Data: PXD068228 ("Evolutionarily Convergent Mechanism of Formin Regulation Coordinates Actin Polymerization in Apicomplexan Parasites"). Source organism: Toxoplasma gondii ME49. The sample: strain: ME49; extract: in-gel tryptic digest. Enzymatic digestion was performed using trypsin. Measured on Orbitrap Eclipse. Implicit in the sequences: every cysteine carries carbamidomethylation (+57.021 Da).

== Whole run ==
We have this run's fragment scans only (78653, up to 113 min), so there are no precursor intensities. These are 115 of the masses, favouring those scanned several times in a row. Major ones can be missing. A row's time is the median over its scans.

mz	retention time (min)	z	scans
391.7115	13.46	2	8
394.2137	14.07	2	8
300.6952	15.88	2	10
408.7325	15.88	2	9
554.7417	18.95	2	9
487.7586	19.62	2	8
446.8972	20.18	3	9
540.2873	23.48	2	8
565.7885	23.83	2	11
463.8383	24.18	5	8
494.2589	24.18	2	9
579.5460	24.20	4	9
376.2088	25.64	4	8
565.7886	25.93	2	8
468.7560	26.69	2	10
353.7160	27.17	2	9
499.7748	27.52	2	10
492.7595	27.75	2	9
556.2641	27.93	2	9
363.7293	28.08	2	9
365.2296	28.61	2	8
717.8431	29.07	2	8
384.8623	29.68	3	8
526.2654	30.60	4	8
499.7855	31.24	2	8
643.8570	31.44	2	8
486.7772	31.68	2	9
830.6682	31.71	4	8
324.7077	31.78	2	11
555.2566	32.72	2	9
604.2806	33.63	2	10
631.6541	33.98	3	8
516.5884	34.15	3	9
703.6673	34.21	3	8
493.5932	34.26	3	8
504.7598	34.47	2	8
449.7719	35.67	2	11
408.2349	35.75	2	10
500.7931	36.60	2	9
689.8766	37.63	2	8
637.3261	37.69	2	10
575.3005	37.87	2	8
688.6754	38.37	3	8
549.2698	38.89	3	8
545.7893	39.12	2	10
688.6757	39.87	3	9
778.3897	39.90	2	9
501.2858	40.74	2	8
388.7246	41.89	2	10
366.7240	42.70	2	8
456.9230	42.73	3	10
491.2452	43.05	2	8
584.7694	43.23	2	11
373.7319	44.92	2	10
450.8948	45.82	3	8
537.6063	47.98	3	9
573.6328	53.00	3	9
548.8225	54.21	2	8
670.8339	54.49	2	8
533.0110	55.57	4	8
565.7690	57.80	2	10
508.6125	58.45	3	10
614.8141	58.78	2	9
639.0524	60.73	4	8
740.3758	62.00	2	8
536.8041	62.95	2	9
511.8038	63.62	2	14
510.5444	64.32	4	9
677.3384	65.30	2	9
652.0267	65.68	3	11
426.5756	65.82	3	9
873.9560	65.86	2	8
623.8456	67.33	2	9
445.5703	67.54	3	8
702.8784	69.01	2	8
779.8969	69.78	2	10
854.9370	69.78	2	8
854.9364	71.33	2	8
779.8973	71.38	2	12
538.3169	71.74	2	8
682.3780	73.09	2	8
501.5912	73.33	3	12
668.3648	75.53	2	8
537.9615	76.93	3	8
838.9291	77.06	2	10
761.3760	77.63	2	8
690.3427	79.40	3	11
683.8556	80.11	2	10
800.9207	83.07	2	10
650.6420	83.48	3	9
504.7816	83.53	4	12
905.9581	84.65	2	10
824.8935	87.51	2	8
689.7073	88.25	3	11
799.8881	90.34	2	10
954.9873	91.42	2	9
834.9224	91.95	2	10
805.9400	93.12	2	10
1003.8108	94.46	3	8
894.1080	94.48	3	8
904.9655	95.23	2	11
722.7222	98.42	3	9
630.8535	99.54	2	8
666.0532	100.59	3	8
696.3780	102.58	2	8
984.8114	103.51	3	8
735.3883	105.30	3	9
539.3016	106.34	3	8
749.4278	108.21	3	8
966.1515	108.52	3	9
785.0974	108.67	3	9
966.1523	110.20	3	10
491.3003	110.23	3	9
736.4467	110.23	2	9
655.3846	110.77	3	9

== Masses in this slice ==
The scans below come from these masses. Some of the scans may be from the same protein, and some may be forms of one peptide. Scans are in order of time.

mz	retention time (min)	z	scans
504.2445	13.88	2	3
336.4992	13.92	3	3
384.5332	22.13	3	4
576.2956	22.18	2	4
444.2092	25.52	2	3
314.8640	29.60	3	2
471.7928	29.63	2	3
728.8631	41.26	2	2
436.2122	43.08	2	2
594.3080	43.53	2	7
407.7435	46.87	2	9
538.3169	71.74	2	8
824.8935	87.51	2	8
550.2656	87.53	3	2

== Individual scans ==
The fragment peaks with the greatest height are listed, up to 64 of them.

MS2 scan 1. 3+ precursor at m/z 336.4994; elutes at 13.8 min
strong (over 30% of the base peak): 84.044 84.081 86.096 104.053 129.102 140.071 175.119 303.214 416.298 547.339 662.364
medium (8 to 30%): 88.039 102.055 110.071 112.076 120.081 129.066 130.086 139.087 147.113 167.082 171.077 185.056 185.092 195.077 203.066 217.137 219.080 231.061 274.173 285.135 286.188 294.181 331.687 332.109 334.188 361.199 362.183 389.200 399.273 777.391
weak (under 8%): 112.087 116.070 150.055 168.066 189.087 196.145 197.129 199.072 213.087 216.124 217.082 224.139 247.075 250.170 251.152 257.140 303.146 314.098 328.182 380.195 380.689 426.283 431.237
Likeliest peptide: ETDDMIKR
Reliability: 99%
Also possible: none
From: Rhoptry neck protein 2 (RON2, B6KV60)
Peaks accounted for:
* 84.044 = immonium E-18
* 84.081 = immonium K-17
* 86.096 = immonium L/I
* 88.039 = immonium D
* 102.055 = a1
* 104.053 = immonium M
* 112.087 = immonium R-17
* 175.119 = y1
* 189.087 = internal TD-28
* 199.072 = internal TD-18
* 203.066 = internal DD-28
* 213.087 = b2-18
* 217.082 = internal TD
* 219.080 = internal DM-28
* 231.061 = internal DD
* 247.075 = internal DM
* 274.173 = y4(2+)
* 286.188 = y2-17
* 303.214 = y2
* 314.098 = internal TDD-18
* 331.687 = y5(2+)
* 332.109 = internal TDD
* 380.195 = y6-18(2+)
* 380.689 = y6-17(2+)
* 389.200 = y6(2+)
* 399.273 = y3-17
* 416.298 = y3
* 547.339 = y4
* 662.364 = y5
* 777.391 = y6

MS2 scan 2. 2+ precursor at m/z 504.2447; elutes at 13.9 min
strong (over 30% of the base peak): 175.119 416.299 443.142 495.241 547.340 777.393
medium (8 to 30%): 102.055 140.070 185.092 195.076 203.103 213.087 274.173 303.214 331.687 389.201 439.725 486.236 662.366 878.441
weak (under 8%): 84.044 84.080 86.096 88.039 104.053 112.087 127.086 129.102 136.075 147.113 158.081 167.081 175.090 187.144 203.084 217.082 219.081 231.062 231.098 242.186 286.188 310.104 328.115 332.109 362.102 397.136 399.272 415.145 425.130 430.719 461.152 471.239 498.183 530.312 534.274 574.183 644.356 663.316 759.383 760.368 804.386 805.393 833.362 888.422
Same neutral mass as scan 1, in a different charge state and at about the same time. The peaks in common include scan 1's y2, y3, y4, y4(2+), y5, y5(2+), y6 and y6(2+).
Likeliest peptide: ETDDMIKR
Reliability: 99%
Also possible: none
From: Rhoptry neck protein 2 (RON2, B6KV60)
Peaks accounted for:
* 84.044 = immonium E-18
* 84.080 = immonium K-17
* 86.096 = immonium L/I
* 88.039 = immonium D
* 102.055 = a1
* 104.053 = immonium M
* 112.087 = immonium R-17
* 175.119 = y1
* 203.103 = a2
* 213.087 = b2-18
* 217.082 = internal TD
* 231.062 = internal DD
* 231.098 = b2
* 242.186 = internal IK
* 274.173 = y4(2+)
* 286.188 = y2-17
* 303.214 = y2
* 328.115 = b3-18
* 331.687 = y5(2+)
* 332.109 = internal TDD
* 362.102 = internal DDM
* 389.201 = y6(2+)
* 399.272 = y3-17
* 416.299 = y3
* 430.719 = y7-18(2+)
* 439.725 = y7(2+)
* 443.142 = b4-18
* 461.152 = b4
* 495.241 = precursor-18(2+)
* 530.312 = y4-17
* 547.340 = y4
* 574.183 = b5-18
* 644.356 = y5-18
* 662.366 = y5
* 759.383 = y6-18
* 760.368 = y6-17
* 777.393 = y6
* 878.441 = y7

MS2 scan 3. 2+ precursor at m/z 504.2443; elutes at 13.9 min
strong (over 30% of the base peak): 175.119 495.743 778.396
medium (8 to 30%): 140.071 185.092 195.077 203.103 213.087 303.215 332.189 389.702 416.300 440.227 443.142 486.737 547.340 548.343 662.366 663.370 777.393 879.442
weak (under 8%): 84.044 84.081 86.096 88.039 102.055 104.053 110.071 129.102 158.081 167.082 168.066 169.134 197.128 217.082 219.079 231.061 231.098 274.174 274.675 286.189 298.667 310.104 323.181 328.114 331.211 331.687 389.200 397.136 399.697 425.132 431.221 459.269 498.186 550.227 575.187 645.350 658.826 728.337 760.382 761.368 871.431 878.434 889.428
The same precursor as scan 2 and at about the same time. Recurring here: that scan's y3, y4, y4(2+), y5, y5(2+), y6, y6(2+) and y7.
Likeliest peptide: ETDDMIKR
Reliability: 99%
Also possible: none
From: Rhoptry neck protein 2 (RON2, B6KV60)
Peaks accounted for:
* 84.044 = immonium E-18
* 84.081 = immonium K-17
* 86.096 = immonium L/I
* 88.039 = immonium D
* 102.055 = a1
* 104.053 = immonium M
* 175.119 = y1
* 203.103 = a2
* 213.087 = b2-18
* 231.098 = b2
* 274.174 = y4(2+)
* 286.189 = y2-17
* 303.215 = y2
* 328.114 = b3-18
* 331.687 = y5(2+)
* 389.200 = y6(2+)
* 416.300 = y3
* 443.142 = b4-18
* 547.340 = y4
* 662.366 = y5
* 777.393 = y6
* 878.434 = y7

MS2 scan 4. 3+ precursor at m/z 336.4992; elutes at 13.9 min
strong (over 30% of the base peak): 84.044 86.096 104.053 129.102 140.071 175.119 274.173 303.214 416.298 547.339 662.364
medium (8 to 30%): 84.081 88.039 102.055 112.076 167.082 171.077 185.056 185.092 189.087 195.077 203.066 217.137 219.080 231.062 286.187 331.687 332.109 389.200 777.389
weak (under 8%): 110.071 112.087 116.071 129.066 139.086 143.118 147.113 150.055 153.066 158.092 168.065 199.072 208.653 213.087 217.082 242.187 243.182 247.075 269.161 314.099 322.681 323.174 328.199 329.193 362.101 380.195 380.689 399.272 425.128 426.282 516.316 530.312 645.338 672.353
The same precursor as scan 1 and at about the same time. The peaks in common include scan 1's y2, y3, y4, y4(2+), y5, y5(2+), y6 and y6(2+).
Likeliest peptide: ETDDMIKR
Reliability: 99%
Also possible: none
From: Rhoptry neck protein 2 (RON2, B6KV60)
Peaks accounted for:
* 84.044 = immonium E-18
* 84.081 = immonium K-17
* 86.096 = immonium L/I
* 88.039 = immonium D
* 102.055 = a1
* 104.053 = immonium M
* 112.087 = immonium R-17
* 158.092 = y1-17
* 175.119 = y1
* 189.087 = internal TD-28
* 199.072 = internal TD-18
* 203.066 = internal DD-28
* 208.653 = y3(2+)
* 213.087 = b2-18
* 217.082 = internal TD
* 219.080 = internal DM-28
* 231.062 = internal DD
* 242.187 = internal IK
* 247.075 = internal DM
* 274.173 = y4(2+)
* 286.187 = y2-17
* 303.214 = y2
* 314.099 = internal TDD-18
* 322.681 = y5-18(2+)
* 323.174 = y5-17(2+)
* 331.687 = y5(2+)
* 332.109 = internal TDD
* 362.101 = internal DDM
* 380.195 = y6-18(2+)
* 380.689 = y6-17(2+)
* 389.200 = y6(2+)
* 399.272 = y3-17
* 416.298 = y3
* 530.312 = y4-17
* 547.339 = y4
* 645.338 = y5-17
* 662.364 = y5
* 777.389 = y6

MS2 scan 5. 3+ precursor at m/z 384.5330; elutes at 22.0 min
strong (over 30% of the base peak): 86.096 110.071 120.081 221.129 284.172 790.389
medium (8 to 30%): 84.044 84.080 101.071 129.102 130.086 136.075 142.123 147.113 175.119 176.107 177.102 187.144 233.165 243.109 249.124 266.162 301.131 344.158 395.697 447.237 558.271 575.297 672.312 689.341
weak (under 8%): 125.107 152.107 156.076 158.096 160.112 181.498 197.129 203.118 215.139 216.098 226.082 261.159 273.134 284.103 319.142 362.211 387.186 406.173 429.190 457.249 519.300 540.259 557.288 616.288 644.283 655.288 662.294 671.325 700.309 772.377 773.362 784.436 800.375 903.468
Likeliest peptide: TFLTNQYHK
Reliability: 99%
Also possible: none
From: Rhoptry neck protein 2 (RON2, B6KV60)
Peaks accounted for:
* 84.044 = immonium Q-17
* 84.080 = immonium K-17
* 86.096 = immonium L/I
* 101.071 = immonium Q
* 110.071 = immonium H
* 120.081 = immonium F
* 129.102 = y1-18
* 130.086 = y1-17
* 136.075 = immonium Y
* 147.113 = y1
* 187.144 = internal LT-28
* 197.129 = internal LT-18
* 215.139 = internal LT
* 216.098 = internal TN
* 221.129 = a2
* 233.165 = internal FL-28
* 243.109 = internal NQ
* 249.124 = b2
* 261.159 = internal FL
* 266.162 = y2-18
* 273.134 = internal YH-28
* 284.172 = y2
* 301.131 = internal YH
* 344.158 = internal TNQ
* 362.211 = b3
* 387.186 = y6-17(2+)
* 395.697 = y6(2+)
* 406.173 = internal NQY
* 429.190 = internal QYH
* 447.237 = y3
* 557.288 = y4-18
* 558.271 = y4-17
* 575.297 = y4
* 672.312 = y5-17
* 689.341 = y5
* 772.377 = y6-18
* 773.362 = y6-17
* 790.389 = y6
* 903.468 = y7

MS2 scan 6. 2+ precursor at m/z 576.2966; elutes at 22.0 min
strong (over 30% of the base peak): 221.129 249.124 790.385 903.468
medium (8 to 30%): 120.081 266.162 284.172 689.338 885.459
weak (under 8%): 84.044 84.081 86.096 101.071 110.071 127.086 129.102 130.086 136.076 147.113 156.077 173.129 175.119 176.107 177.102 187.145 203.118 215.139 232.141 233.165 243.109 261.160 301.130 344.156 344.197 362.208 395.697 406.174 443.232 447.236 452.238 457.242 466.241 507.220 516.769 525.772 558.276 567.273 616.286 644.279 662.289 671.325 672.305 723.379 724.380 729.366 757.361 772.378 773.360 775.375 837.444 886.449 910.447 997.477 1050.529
The same neutral mass as scan 5, at another charge and at about the same time. Shared peaks include that scan's b3, y1, y2, y3, y5, y6, y6(2+) and y7.
Likeliest peptide: TFLTNQYHK
Reliability: 99%
Also possible: none
From: Rhoptry neck protein 2 (RON2, B6KV60)
Peaks accounted for:
* 84.044 = immonium Q-17
* 84.081 = immonium K-17
* 86.096 = immonium L/I
* 101.071 = immonium Q
* 110.071 = immonium H
* 120.081 = immonium F
* 129.102 = y1-18
* 130.086 = y1-17
* 136.076 = immonium Y
* 147.113 = y1
* 187.145 = internal LT-28
* 215.139 = internal LT
* 221.129 = a2
* 233.165 = internal FL-28
* 243.109 = internal NQ
* 249.124 = b2
* 261.160 = internal FL
* 266.162 = y2-18
* 284.172 = y2
* 301.130 = internal YH
* 344.156 = internal TNQ
* 344.197 = b3-18
* 362.208 = b3
* 395.697 = y6(2+)
* 406.174 = internal NQY
* 443.232 = y7-18(2+)
* 447.236 = y3
* 452.238 = y7(2+)
* 457.242 = internal LTNQ
* 507.220 = internal TNQY
* 516.769 = y8-18(2+)
* 525.772 = y8(2+)
* 672.305 = y5-17
* 689.338 = y5
* 772.378 = y6-18
* 773.360 = y6-17
* 790.385 = y6
* 885.459 = y7-18
* 886.449 = y7-17
* 903.468 = y7
* 1050.529 = y8

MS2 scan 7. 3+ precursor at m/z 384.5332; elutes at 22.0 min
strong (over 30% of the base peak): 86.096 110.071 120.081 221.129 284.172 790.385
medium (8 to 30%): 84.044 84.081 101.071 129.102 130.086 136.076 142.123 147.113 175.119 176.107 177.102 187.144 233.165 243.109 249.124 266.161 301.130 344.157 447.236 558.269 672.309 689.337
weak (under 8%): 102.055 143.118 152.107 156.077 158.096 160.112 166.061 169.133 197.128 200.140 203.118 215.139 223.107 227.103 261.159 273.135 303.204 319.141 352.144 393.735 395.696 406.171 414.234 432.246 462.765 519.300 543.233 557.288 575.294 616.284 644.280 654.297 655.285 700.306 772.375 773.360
Same precursor as scan 5 and at about the same time. Shared peaks include scan 5's b2, y1, y2, y3, y4, y5, y6 and y6(2+).
Likeliest peptide: TFLTNQYHK
Reliability: 99%
Also possible: none
From: Rhoptry neck protein 2 (RON2, B6KV60)
Peaks accounted for:
* 84.044 = immonium Q-17
* 84.081 = immonium K-17
* 86.096 = immonium L/I
* 101.071 = immonium Q
* 110.071 = immonium H
* 120.081 = immonium F
* 129.102 = y1-18
* 130.086 = y1-17
* 136.076 = immonium Y
* 147.113 = y1
* 187.144 = internal LT-28
* 197.128 = internal LT-18
* 215.139 = internal LT
* 221.129 = a2
* 233.165 = internal FL-28
* 243.109 = internal NQ
* 249.124 = b2
* 261.159 = internal FL
* 266.161 = y2-18
* 273.135 = internal YH-28
* 284.172 = y2
* 301.130 = internal YH
* 344.157 = internal TNQ
* 395.696 = y6(2+)
* 406.171 = internal NQY
* 447.236 = y3
* 543.233 = internal NQYH
* 557.288 = y4-18
* 558.269 = y4-17
* 575.294 = y4
* 672.309 = y5-17
* 689.337 = y5
* 772.375 = y6-18
* 773.360 = y6-17
* 790.385 = y6

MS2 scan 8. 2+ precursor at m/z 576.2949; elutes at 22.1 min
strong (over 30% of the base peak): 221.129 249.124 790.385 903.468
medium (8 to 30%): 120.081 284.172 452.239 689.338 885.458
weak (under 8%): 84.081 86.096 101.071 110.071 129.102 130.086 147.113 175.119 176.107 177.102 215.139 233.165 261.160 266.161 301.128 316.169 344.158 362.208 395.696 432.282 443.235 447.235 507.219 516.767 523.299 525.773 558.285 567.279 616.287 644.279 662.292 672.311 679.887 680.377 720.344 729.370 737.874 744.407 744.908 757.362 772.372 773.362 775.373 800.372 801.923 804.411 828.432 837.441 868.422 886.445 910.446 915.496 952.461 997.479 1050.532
Same neutral mass as scan 5, in a different charge state and at about the same time. Recurring here: that scan's b3, y1, y2, y3, y5, y6, y6(2+) and y7.
Likeliest peptide: TFLTNQYHK
Reliability: 99%
Also possible: none
From: Rhoptry neck protein 2 (RON2, B6KV60)
Peaks accounted for:
* 84.081 = immonium K-17
* 86.096 = immonium L/I
* 101.071 = immonium Q
* 110.071 = immonium H
* 120.081 = immonium F
* 129.102 = y1-18
* 130.086 = y1-17
* 147.113 = y1
* 215.139 = internal LT
* 221.129 = a2
* 233.165 = internal FL-28
* 249.124 = b2
* 261.160 = internal FL
* 266.161 = y2-18
* 284.172 = y2
* 301.128 = internal YH
* 344.158 = internal TNQ
* 362.208 = b3
* 395.696 = y6(2+)
* 443.235 = y7-18(2+)
* 447.235 = y3
* 452.239 = y7(2+)
* 507.219 = internal TNQY
* 516.767 = y8-18(2+)
* 525.773 = y8(2+)
* 672.311 = y5-17
* 689.338 = y5
* 772.372 = y6-18
* 773.362 = y6-17
* 790.385 = y6
* 868.422 = b7
* 885.458 = y7-18
* 886.445 = y7-17
* 903.468 = y7
* 1050.532 = y8

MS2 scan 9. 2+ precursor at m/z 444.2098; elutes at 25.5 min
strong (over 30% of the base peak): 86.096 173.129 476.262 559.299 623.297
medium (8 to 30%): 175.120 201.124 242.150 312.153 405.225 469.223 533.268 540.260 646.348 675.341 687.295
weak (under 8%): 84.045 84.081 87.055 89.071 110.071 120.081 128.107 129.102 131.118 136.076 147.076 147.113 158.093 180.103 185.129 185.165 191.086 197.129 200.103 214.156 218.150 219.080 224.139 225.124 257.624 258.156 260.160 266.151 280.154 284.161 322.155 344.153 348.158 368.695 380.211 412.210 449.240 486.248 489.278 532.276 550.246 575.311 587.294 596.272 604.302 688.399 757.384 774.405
Likeliest peptide: SLM(+15.99)AFM(+15.99)R
Reliability: 99%
Also possible: none
From: Rhoptry neck protein 2 (RON2, B6KV60)
Peaks accounted for:
* 86.096 = immonium L/I
* 120.081 = immonium F
* 158.093 = y1-17
* 173.129 = a2
* 175.120 = y1
* 201.124 = b2
* 258.156 = y2-64
* 284.161 = b3-64
* 312.153 = y5-64(2+)
* 322.155 = y2
* 344.153 = y5(2+)
* 348.158 = b3
* 405.225 = y3-64
* 412.210 = precursor-64(2+)
* 469.223 = y3
* 476.262 = y4-64
* 540.260 = y4
* 623.297 = y5-64
* 687.295 = y5

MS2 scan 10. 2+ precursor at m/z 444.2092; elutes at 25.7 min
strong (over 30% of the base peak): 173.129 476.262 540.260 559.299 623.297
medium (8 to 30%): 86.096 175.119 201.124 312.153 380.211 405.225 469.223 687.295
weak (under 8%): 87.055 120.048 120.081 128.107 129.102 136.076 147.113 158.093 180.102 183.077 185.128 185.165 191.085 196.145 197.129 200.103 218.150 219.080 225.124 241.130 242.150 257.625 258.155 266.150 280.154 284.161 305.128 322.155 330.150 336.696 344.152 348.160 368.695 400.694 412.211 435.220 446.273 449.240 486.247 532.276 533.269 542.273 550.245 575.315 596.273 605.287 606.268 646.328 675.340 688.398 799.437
The same precursor as scan 9 and at about the same time. Shared peaks include scan 9's b2, b3, y1, y2, y3, y4, y5 and y5(2+).
Likeliest peptide: SLM(+15.99)AFM(+15.99)R
Reliability: 99%
Also possible: none
From: Rhoptry neck protein 2 (RON2, B6KV60)
Peaks accounted for:
* 86.096 = immonium L/I
* 120.081 = immonium F
* 158.093 = y1-17
* 173.129 = a2
* 175.119 = y1
* 191.085 = internal M(+15.99)A-28
* 201.124 = b2
* 219.080 = internal M(+15.99)A
* 258.155 = y2-64
* 284.161 = b3-64
* 305.128 = y2-17
* 312.153 = y5-64(2+)
* 322.155 = y2
* 330.150 = b3-18
* 344.152 = y5(2+)
* 348.160 = b3
* 368.695 = y6-64(2+)
* 400.694 = y6(2+)
* 405.225 = y3-64
* 412.211 = precursor-64(2+)
* 469.223 = y3
* 476.262 = y4-64
* 540.260 = y4
* 623.297 = y5-64
* 687.295 = y5

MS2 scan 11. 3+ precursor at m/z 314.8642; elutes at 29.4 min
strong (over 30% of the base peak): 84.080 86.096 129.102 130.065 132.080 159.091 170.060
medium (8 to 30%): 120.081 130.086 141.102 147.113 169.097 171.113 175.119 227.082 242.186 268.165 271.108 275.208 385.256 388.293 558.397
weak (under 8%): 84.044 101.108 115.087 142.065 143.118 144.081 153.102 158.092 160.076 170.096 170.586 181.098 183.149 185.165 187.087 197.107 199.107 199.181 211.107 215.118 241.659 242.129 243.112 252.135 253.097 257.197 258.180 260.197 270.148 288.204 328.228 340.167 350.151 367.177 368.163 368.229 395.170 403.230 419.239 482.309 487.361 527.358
Likeliest peptide: WTPAVLKK
Reliability: 99%
Also possible: none
From: Rhoptry neck protein 2 (RON2, B6KV60)
Peaks accounted for:
* 84.080 = immonium K-17
* 86.096 = immonium L/I
* 101.108 = immonium K
* 129.102 = y1-18
* 130.086 = y1-17
* 147.113 = y1
* 159.091 = immonium W
* 257.197 = y2-18
* 258.180 = y2-17
* 268.165 = internal PAV
* 275.208 = y2
* 328.228 = y6(2+)
* 367.177 = b3-18
* 388.293 = y3
* 487.361 = y4
* 558.397 = y5

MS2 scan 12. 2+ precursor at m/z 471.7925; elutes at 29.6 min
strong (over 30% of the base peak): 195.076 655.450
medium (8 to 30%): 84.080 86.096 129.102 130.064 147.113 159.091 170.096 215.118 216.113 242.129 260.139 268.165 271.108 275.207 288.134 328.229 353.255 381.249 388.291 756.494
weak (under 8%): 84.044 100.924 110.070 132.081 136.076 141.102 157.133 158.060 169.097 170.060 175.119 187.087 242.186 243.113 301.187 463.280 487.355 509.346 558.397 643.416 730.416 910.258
The same neutral mass as scan 11, at another charge and at about the same time. The peaks in common include that scan's y1, y2, y3, y5 and y6(2+).
Likeliest peptide: WTPAVLKK
Reliability: 99%
Also possible: none
From: Rhoptry neck protein 2 (RON2, B6KV60)
Peaks accounted for:
* 84.080 = immonium K-17
* 86.096 = immonium L/I
* 129.102 = y1-18
* 141.102 = internal PA-28
* 147.113 = y1
* 159.091 = immonium W
* 169.097 = internal PA
* 242.186 = internal LK
* 260.139 = a2
* 268.165 = internal PAV
* 275.207 = y2
* 288.134 = b2
* 328.229 = y6(2+)
* 381.249 = internal PAVL
* 388.291 = y3
* 463.280 = precursor-17(2+)
* 509.346 = internal PAVLK
* 558.397 = y5
* 655.450 = y6
* 756.494 = y7

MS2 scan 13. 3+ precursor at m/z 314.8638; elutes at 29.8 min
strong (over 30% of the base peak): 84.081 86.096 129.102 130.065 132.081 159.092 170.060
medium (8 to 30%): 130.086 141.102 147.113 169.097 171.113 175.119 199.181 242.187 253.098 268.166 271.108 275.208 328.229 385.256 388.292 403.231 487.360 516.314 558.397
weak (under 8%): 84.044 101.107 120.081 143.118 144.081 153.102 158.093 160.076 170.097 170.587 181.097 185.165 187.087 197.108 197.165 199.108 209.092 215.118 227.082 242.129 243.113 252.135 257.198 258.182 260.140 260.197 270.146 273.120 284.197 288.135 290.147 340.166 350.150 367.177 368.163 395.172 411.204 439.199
The same neutral mass as scan 12, in a different charge state and at about the same time. The peaks in common include scan 12's b2, y1, y2, y3, y5 and y6(2+).
Likeliest peptide: WTPAVLKK
Reliability: 99%
Also possible: none
From: Rhoptry neck protein 2 (RON2, B6KV60)
Peaks accounted for:
* 84.081 = immonium K-17
* 86.096 = immonium L/I
* 101.107 = immonium K
* 129.102 = y1-18
* 130.086 = y1-17
* 147.113 = y1
* 159.092 = immonium W
* 252.135 = internal TPA-18
* 257.198 = y2-18
* 258.182 = y2-17
* 260.140 = a2
* 268.166 = internal PAV
* 270.146 = internal TPA
* 275.208 = y2
* 284.197 = internal AVL
* 288.135 = b2
* 328.229 = y6(2+)
* 367.177 = b3-18
* 388.292 = y3
* 487.360 = y4
* 558.397 = y5

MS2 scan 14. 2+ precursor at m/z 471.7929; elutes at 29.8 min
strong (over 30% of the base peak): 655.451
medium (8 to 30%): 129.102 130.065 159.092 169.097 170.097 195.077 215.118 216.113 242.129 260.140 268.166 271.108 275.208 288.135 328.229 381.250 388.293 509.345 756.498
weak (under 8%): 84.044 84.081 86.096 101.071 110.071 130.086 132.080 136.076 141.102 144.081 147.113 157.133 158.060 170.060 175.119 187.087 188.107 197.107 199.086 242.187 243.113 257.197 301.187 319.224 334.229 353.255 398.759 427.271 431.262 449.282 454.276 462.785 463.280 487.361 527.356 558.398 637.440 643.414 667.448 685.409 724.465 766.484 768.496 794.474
Same neutral mass as scan 11, at another charge and at about the same time. Shared peaks include that scan's y1, y2, y3, y4, y5 and y6(2+).
Likeliest peptide: WTPAVLKK
Reliability: 99%
Also possible: none
From: Rhoptry neck protein 2 (RON2, B6KV60)
Peaks accounted for:
* 84.081 = immonium K-17
* 86.096 = immonium L/I
* 129.102 = y1-18
* 130.086 = y1-17
* 141.102 = internal PA-28
* 147.113 = y1
* 159.092 = immonium W
* 169.097 = internal PA
* 242.187 = internal LK
* 257.197 = y2-18
* 260.140 = a2
* 268.166 = internal PAV
* 275.208 = y2
* 288.135 = b2
* 328.229 = y6(2+)
* 381.250 = internal PAVL
* 388.293 = y3
* 462.785 = precursor-18(2+)
* 463.280 = precursor-17(2+)
* 487.361 = y4
* 509.345 = internal PAVLK
* 558.398 = y5
* 655.451 = y6
* 756.498 = y7

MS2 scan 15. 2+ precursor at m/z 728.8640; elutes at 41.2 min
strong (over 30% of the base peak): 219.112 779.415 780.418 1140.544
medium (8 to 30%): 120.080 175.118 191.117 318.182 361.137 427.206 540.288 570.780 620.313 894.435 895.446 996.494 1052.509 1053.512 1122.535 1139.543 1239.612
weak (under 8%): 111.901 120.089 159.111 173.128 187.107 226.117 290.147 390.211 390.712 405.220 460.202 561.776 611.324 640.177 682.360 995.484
Likeliest peptide: FAVSGTDPAALHDR
Reliability: 99%
Also possible: none
From: Rhoptry neck protein 2 (RON2, B6KV60)
Peaks accounted for:
* 120.080 = immonium F
* 159.111 = internal VS-28
* 175.118 = y1
* 187.107 = internal VS
* 191.117 = a2
* 219.112 = b2
* 290.147 = y2
* 318.182 = b3
* 361.137 = internal SGTD
* 390.211 = y7(2+)
* 405.220 = b4
* 427.206 = y3
* 540.288 = y4
* 611.324 = y5
* 682.360 = y6
* 779.415 = y7
* 894.435 = y8
* 995.484 = y9
* 1052.509 = y10
* 1122.535 = y11-17
* 1139.543 = y11

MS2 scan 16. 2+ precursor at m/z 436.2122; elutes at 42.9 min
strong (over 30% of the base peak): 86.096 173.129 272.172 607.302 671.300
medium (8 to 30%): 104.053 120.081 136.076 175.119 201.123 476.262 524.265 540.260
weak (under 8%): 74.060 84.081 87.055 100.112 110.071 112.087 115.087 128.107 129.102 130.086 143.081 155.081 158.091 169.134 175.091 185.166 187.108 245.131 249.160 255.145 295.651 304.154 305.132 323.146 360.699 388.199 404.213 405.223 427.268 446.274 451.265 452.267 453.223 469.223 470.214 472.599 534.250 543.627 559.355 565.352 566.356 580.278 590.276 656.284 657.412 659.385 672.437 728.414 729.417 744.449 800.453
Against scan 10, this peptide measures about 15.99 Da lighter. The peaks in common include that scan's b2, y1, y3 and y4. Moved by the same mass: scan 10's y5 to 671.300.
Likeliest peptide: SLMAFM(+15.99)R
Reliability: 98%
Also possible: none
From: Rhoptry neck protein 2 (RON2, B6KV60)
Peaks accounted for:
* 86.096 = immonium L/I
* 104.053 = immonium M
* 112.087 = immonium R-17
* 120.081 = immonium F
* 158.091 = y1-17
* 173.129 = a2
* 175.119 = y1
* 201.123 = b2
* 245.131 = internal LM
* 404.213 = precursor-64(2+)
* 405.223 = y3-64
* 469.223 = y3
* 476.262 = y4-64
* 540.260 = y4
* 607.302 = y5-64
* 671.300 = y5

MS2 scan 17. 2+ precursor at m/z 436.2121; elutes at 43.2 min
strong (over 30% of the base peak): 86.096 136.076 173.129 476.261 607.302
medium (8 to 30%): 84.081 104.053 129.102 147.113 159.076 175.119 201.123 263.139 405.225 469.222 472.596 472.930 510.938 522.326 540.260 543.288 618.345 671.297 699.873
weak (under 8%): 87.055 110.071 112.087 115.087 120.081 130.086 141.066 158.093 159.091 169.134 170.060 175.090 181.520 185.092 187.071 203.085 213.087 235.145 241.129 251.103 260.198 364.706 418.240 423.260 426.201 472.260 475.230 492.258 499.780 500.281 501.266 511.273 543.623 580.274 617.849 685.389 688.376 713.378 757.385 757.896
The same precursor as scan 16 and at about the same time. The peaks in common include that scan's b2, y1, y3, y4 and y5.
Likeliest peptide: SLMAFM(+15.99)R
Reliability: 99%
Also possible: none
From: Rhoptry neck protein 2 (RON2, B6KV60)
Peaks accounted for:
* 86.096 = immonium L/I
* 104.053 = immonium M
* 112.087 = immonium R-17
* 120.081 = immonium F
* 158.093 = y1-17
* 173.129 = a2
* 175.119 = y1
* 201.123 = b2
* 405.225 = y3-64
* 469.222 = y3
* 476.261 = y4-64
* 540.260 = y4
* 607.302 = y5-64
* 671.297 = y5

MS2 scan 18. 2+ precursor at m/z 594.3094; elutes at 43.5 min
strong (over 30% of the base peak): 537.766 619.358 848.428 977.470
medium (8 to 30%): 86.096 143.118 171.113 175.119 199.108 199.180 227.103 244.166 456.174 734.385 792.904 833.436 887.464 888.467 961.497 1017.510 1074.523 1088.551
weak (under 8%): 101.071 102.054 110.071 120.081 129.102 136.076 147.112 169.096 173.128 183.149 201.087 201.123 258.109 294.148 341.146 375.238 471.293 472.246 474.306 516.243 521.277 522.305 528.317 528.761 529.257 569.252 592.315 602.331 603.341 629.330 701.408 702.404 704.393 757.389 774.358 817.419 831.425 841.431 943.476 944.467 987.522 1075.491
Likeliest peptide: IPENDPYALR
Reliability: 99%
Also possible: none
From: Rhoptry neck protein 2 (RON2, B6KV60)
Peaks accounted for:
* 86.096 = immonium L/I
* 102.054 = immonium E
* 136.076 = immonium Y
* 175.119 = y1
* 183.149 = a2
* 199.108 = internal PE-28
* 227.103 = internal PE
* 341.146 = internal PEN
* 456.174 = internal PEND
* 522.305 = y4
* 528.761 = y9-18(2+)
* 529.257 = y9-17(2+)
* 537.766 = y9(2+)
* 569.252 = b5
* 602.331 = y5-17
* 619.358 = y5
* 734.385 = y6
* 848.428 = y7
* 977.470 = y8
* 1074.523 = y9
Probably mixed in: KNDGTISTEELAQVM(+15.99)K [z=3] - y1 147.112, y2 294.148, b5 516.243, y4 521.277, y5 592.315, b6 629.330, b10 1075.491

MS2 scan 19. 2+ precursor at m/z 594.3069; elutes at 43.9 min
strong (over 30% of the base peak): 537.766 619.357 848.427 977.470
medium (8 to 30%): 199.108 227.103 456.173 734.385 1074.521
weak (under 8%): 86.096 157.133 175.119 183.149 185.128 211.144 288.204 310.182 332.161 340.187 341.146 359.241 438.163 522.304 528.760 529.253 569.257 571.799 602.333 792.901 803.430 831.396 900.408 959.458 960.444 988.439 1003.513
The same precursor as scan 18 and at about the same time. Recurring here: scan 18's y1, y4, y5, y6, y7, y8, y9 and y9(2+).
Likeliest peptide: IPENDPYALR
Reliability: 99%
Also possible: none
From: Rhoptry neck protein 2 (RON2, B6KV60)
Peaks accounted for:
* 86.096 = immonium L/I
* 157.133 = internal AL-28
* 175.119 = y1
* 183.149 = a2
* 185.128 = internal AL
* 199.108 = internal PE-28
* 211.144 = b2
* 227.103 = internal PE
* 288.204 = y2
* 310.182 = y5(2+)
* 332.161 = internal PYA
* 340.187 = b3
* 341.146 = internal PEN
* 359.241 = y3
* 456.173 = internal PEND
* 522.304 = y4
* 528.760 = y9-18(2+)
* 529.253 = y9-17(2+)
* 537.766 = y9(2+)
* 569.257 = b5
* 602.333 = y5-17
* 619.357 = y5
* 734.385 = y6
* 831.396 = y7-17
* 848.427 = y7
* 900.408 = b8
* 959.458 = y8-18
* 960.444 = y8-17
* 977.470 = y8
* 1074.521 = y9

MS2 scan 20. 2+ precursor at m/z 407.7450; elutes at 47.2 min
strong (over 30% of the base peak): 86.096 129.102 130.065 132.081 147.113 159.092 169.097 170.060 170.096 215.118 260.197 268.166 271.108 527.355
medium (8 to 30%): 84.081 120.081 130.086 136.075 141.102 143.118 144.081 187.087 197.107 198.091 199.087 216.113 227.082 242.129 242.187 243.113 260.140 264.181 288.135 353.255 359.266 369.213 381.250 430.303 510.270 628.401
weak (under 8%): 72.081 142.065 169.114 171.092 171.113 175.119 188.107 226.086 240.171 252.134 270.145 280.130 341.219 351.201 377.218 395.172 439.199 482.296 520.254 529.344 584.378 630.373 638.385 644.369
Relative to scan 13, the neutral mass is about 128.09 Da lighter. The peaks in common include scan 13's b2 and y1. Moved by the same mass, divided by the ion's charge: scan 13's y3 to 260.197 (y2 here), y4 to 359.266 (y3 here), y5 to 430.303 (y4 here), y6(2+) to 264.181 (y5(2+) here).
Likeliest peptide: WTPAVLK
Reliability: 99%
Also possible: none
From: Rhoptry neck protein 2 (RON2, B6KV60)
Peaks accounted for:
* 72.081 = immonium V
* 84.081 = immonium K-17
* 86.096 = immonium L/I
* 129.102 = y1-18
* 130.086 = y1-17
* 147.113 = y1
* 159.092 = immonium W
* 242.187 = y2-18
* 252.134 = internal TPA-18
* 260.140 = a2
* 260.197 = y2
* 264.181 = y5(2+)
* 268.166 = internal PAV
* 270.145 = internal TPA
* 288.135 = b2
* 359.266 = y3
* 369.213 = internal TPAV
* 381.250 = internal PAVL
* 430.303 = y4
* 527.355 = y5
* 628.401 = y6

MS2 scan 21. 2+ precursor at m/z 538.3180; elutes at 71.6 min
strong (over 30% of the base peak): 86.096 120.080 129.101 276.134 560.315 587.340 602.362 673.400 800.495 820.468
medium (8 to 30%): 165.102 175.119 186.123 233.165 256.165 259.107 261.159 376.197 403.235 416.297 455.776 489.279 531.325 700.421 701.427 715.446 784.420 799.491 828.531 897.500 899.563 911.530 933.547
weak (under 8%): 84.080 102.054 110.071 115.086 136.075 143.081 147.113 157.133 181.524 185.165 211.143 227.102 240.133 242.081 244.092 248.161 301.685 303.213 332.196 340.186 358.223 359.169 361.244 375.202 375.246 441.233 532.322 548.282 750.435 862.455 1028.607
Likeliest peptide: AAIFLALNSR
Reliability: 99%
Also possible: none
From: Rhoptry neck protein 2 (RON2, B6KV60)
Peaks accounted for:
* 86.096 = immonium L/I
* 115.086 = a2
* 120.080 = immonium F
* 143.081 = b2
* 175.119 = y1
* 233.165 = internal IF-28
* 256.165 = b3
* 261.159 = internal IF
* 332.196 = internal AIF
* 359.169 = y3-17
* 376.197 = y3
* 403.235 = b4
* 489.279 = y4
* 560.315 = y5
* 673.400 = y6
* 820.468 = y7
* 933.547 = y8

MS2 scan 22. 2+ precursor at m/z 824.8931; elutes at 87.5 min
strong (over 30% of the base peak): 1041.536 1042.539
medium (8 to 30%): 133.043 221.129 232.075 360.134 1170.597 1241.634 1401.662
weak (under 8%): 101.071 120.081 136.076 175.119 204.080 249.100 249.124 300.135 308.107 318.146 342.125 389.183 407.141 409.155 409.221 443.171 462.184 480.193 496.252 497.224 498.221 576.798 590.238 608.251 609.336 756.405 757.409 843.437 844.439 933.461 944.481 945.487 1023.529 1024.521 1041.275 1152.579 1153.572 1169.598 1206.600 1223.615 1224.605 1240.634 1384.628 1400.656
Likeliest peptide: TFCAQPTSFLSSFR
Reliability: 99%
Also possible: none
From: Rhoptry neck protein 2 (RON2, B6KV60)
Peaks accounted for:
* 101.071 = immonium Q
* 120.081 = immonium F
* 133.043 = immonium C(cam)
* 175.119 = y1
* 221.129 = a2
* 249.124 = b2
* 360.134 = internal CAQ
* 409.155 = b3
* 409.221 = y3
* 462.184 = b4-18
* 480.193 = b4
* 496.252 = y4
* 590.238 = b5-18
* 608.251 = b5
* 609.336 = y5
* 756.405 = y6
* 843.437 = y7
* 944.481 = y8
* 1023.529 = y9-18
* 1024.521 = y9-17
* 1041.536 = y9
* 1152.579 = y10-17
* 1169.598 = y10
* 1223.615 = y11-17
* 1240.634 = y11
* 1400.656 = y12

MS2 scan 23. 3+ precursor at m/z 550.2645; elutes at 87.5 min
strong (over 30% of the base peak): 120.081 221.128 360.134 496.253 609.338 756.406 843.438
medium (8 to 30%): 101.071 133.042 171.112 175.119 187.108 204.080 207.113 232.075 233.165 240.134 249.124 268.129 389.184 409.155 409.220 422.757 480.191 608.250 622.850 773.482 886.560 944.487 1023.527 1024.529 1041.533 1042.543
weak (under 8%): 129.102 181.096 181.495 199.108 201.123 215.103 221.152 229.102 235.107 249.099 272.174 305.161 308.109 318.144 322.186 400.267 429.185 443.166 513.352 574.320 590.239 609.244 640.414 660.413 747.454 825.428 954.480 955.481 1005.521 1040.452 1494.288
The same neutral mass as scan 22, in a different charge state and at about the same time. The peaks in common include that scan's y1, y3, y4, y5, y6, y7, y8 and y9.
Likeliest peptide: TFCAQPTSFLSSFR
Reliability: 99%
Also possible: none
From: Rhoptry neck protein 2 (RON2, B6KV60)
Peaks accounted for:
* 101.071 = immonium Q
* 120.081 = immonium F
* 133.042 = immonium C(cam)
* 171.112 = internal PT-28
* 175.119 = y1
* 181.096 = internal PT-18
* 199.108 = internal PT
* 201.123 = internal LS
* 204.080 = internal CA-28
* 207.113 = internal SF-28
* 221.128 = a2
* 232.075 = internal CA
* 235.107 = internal SF
* 249.124 = b2
* 305.161 = y2-17
* 308.109 = internal FC
* 322.186 = y2
* 360.134 = internal CAQ
* 409.155 = b3
* 409.220 = y3
* 480.191 = b4
* 496.253 = y4
* 590.239 = b5-18
* 608.250 = b5
* 609.338 = y5
* 756.406 = y6
* 825.428 = y7-18
* 843.438 = y7
* 944.487 = y8
* 1023.527 = y9-18
* 1024.529 = y9-18+i
* 1040.452 = b9
* 1041.533 = y9
* 1042.543 = y9+i

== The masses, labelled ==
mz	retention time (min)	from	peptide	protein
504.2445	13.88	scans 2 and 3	ETDDMIKR	RON2
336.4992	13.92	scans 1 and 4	ETDDMIKR	RON2
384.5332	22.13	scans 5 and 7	TFLTNQYHK	RON2
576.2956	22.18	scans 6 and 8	TFLTNQYHK	RON2
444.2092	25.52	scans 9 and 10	SLM(+15.99)AFM(+15.99)R	RON2
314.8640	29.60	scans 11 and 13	WTPAVLKK	RON2
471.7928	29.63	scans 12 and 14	WTPAVLKK	RON2
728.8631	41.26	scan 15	FAVSGTDPAALHDR	RON2
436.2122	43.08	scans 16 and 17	SLMAFM(+15.99)R	RON2
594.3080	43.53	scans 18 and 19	IPENDPYALR	RON2
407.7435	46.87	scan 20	WTPAVLK	RON2
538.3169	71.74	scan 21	AAIFLALNSR	RON2
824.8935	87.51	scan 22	TFCAQPTSFLSSFR	RON2
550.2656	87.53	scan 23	TFCAQPTSFLSSFR	RON2

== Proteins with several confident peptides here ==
- Scans 1, 2, 3, 4, 5, 6, 7, 8, 9, 10, 11, 12, 13, 14, 15, 16, 17, 18, 19, 20, 21, 22 and 23: 9 peptides of Rhoptry neck protein 2 (RON2, B6KV60). These scans cover residues 694-736, 749-755, 781-794, 813-820 and 902-909 of its 1479 residues.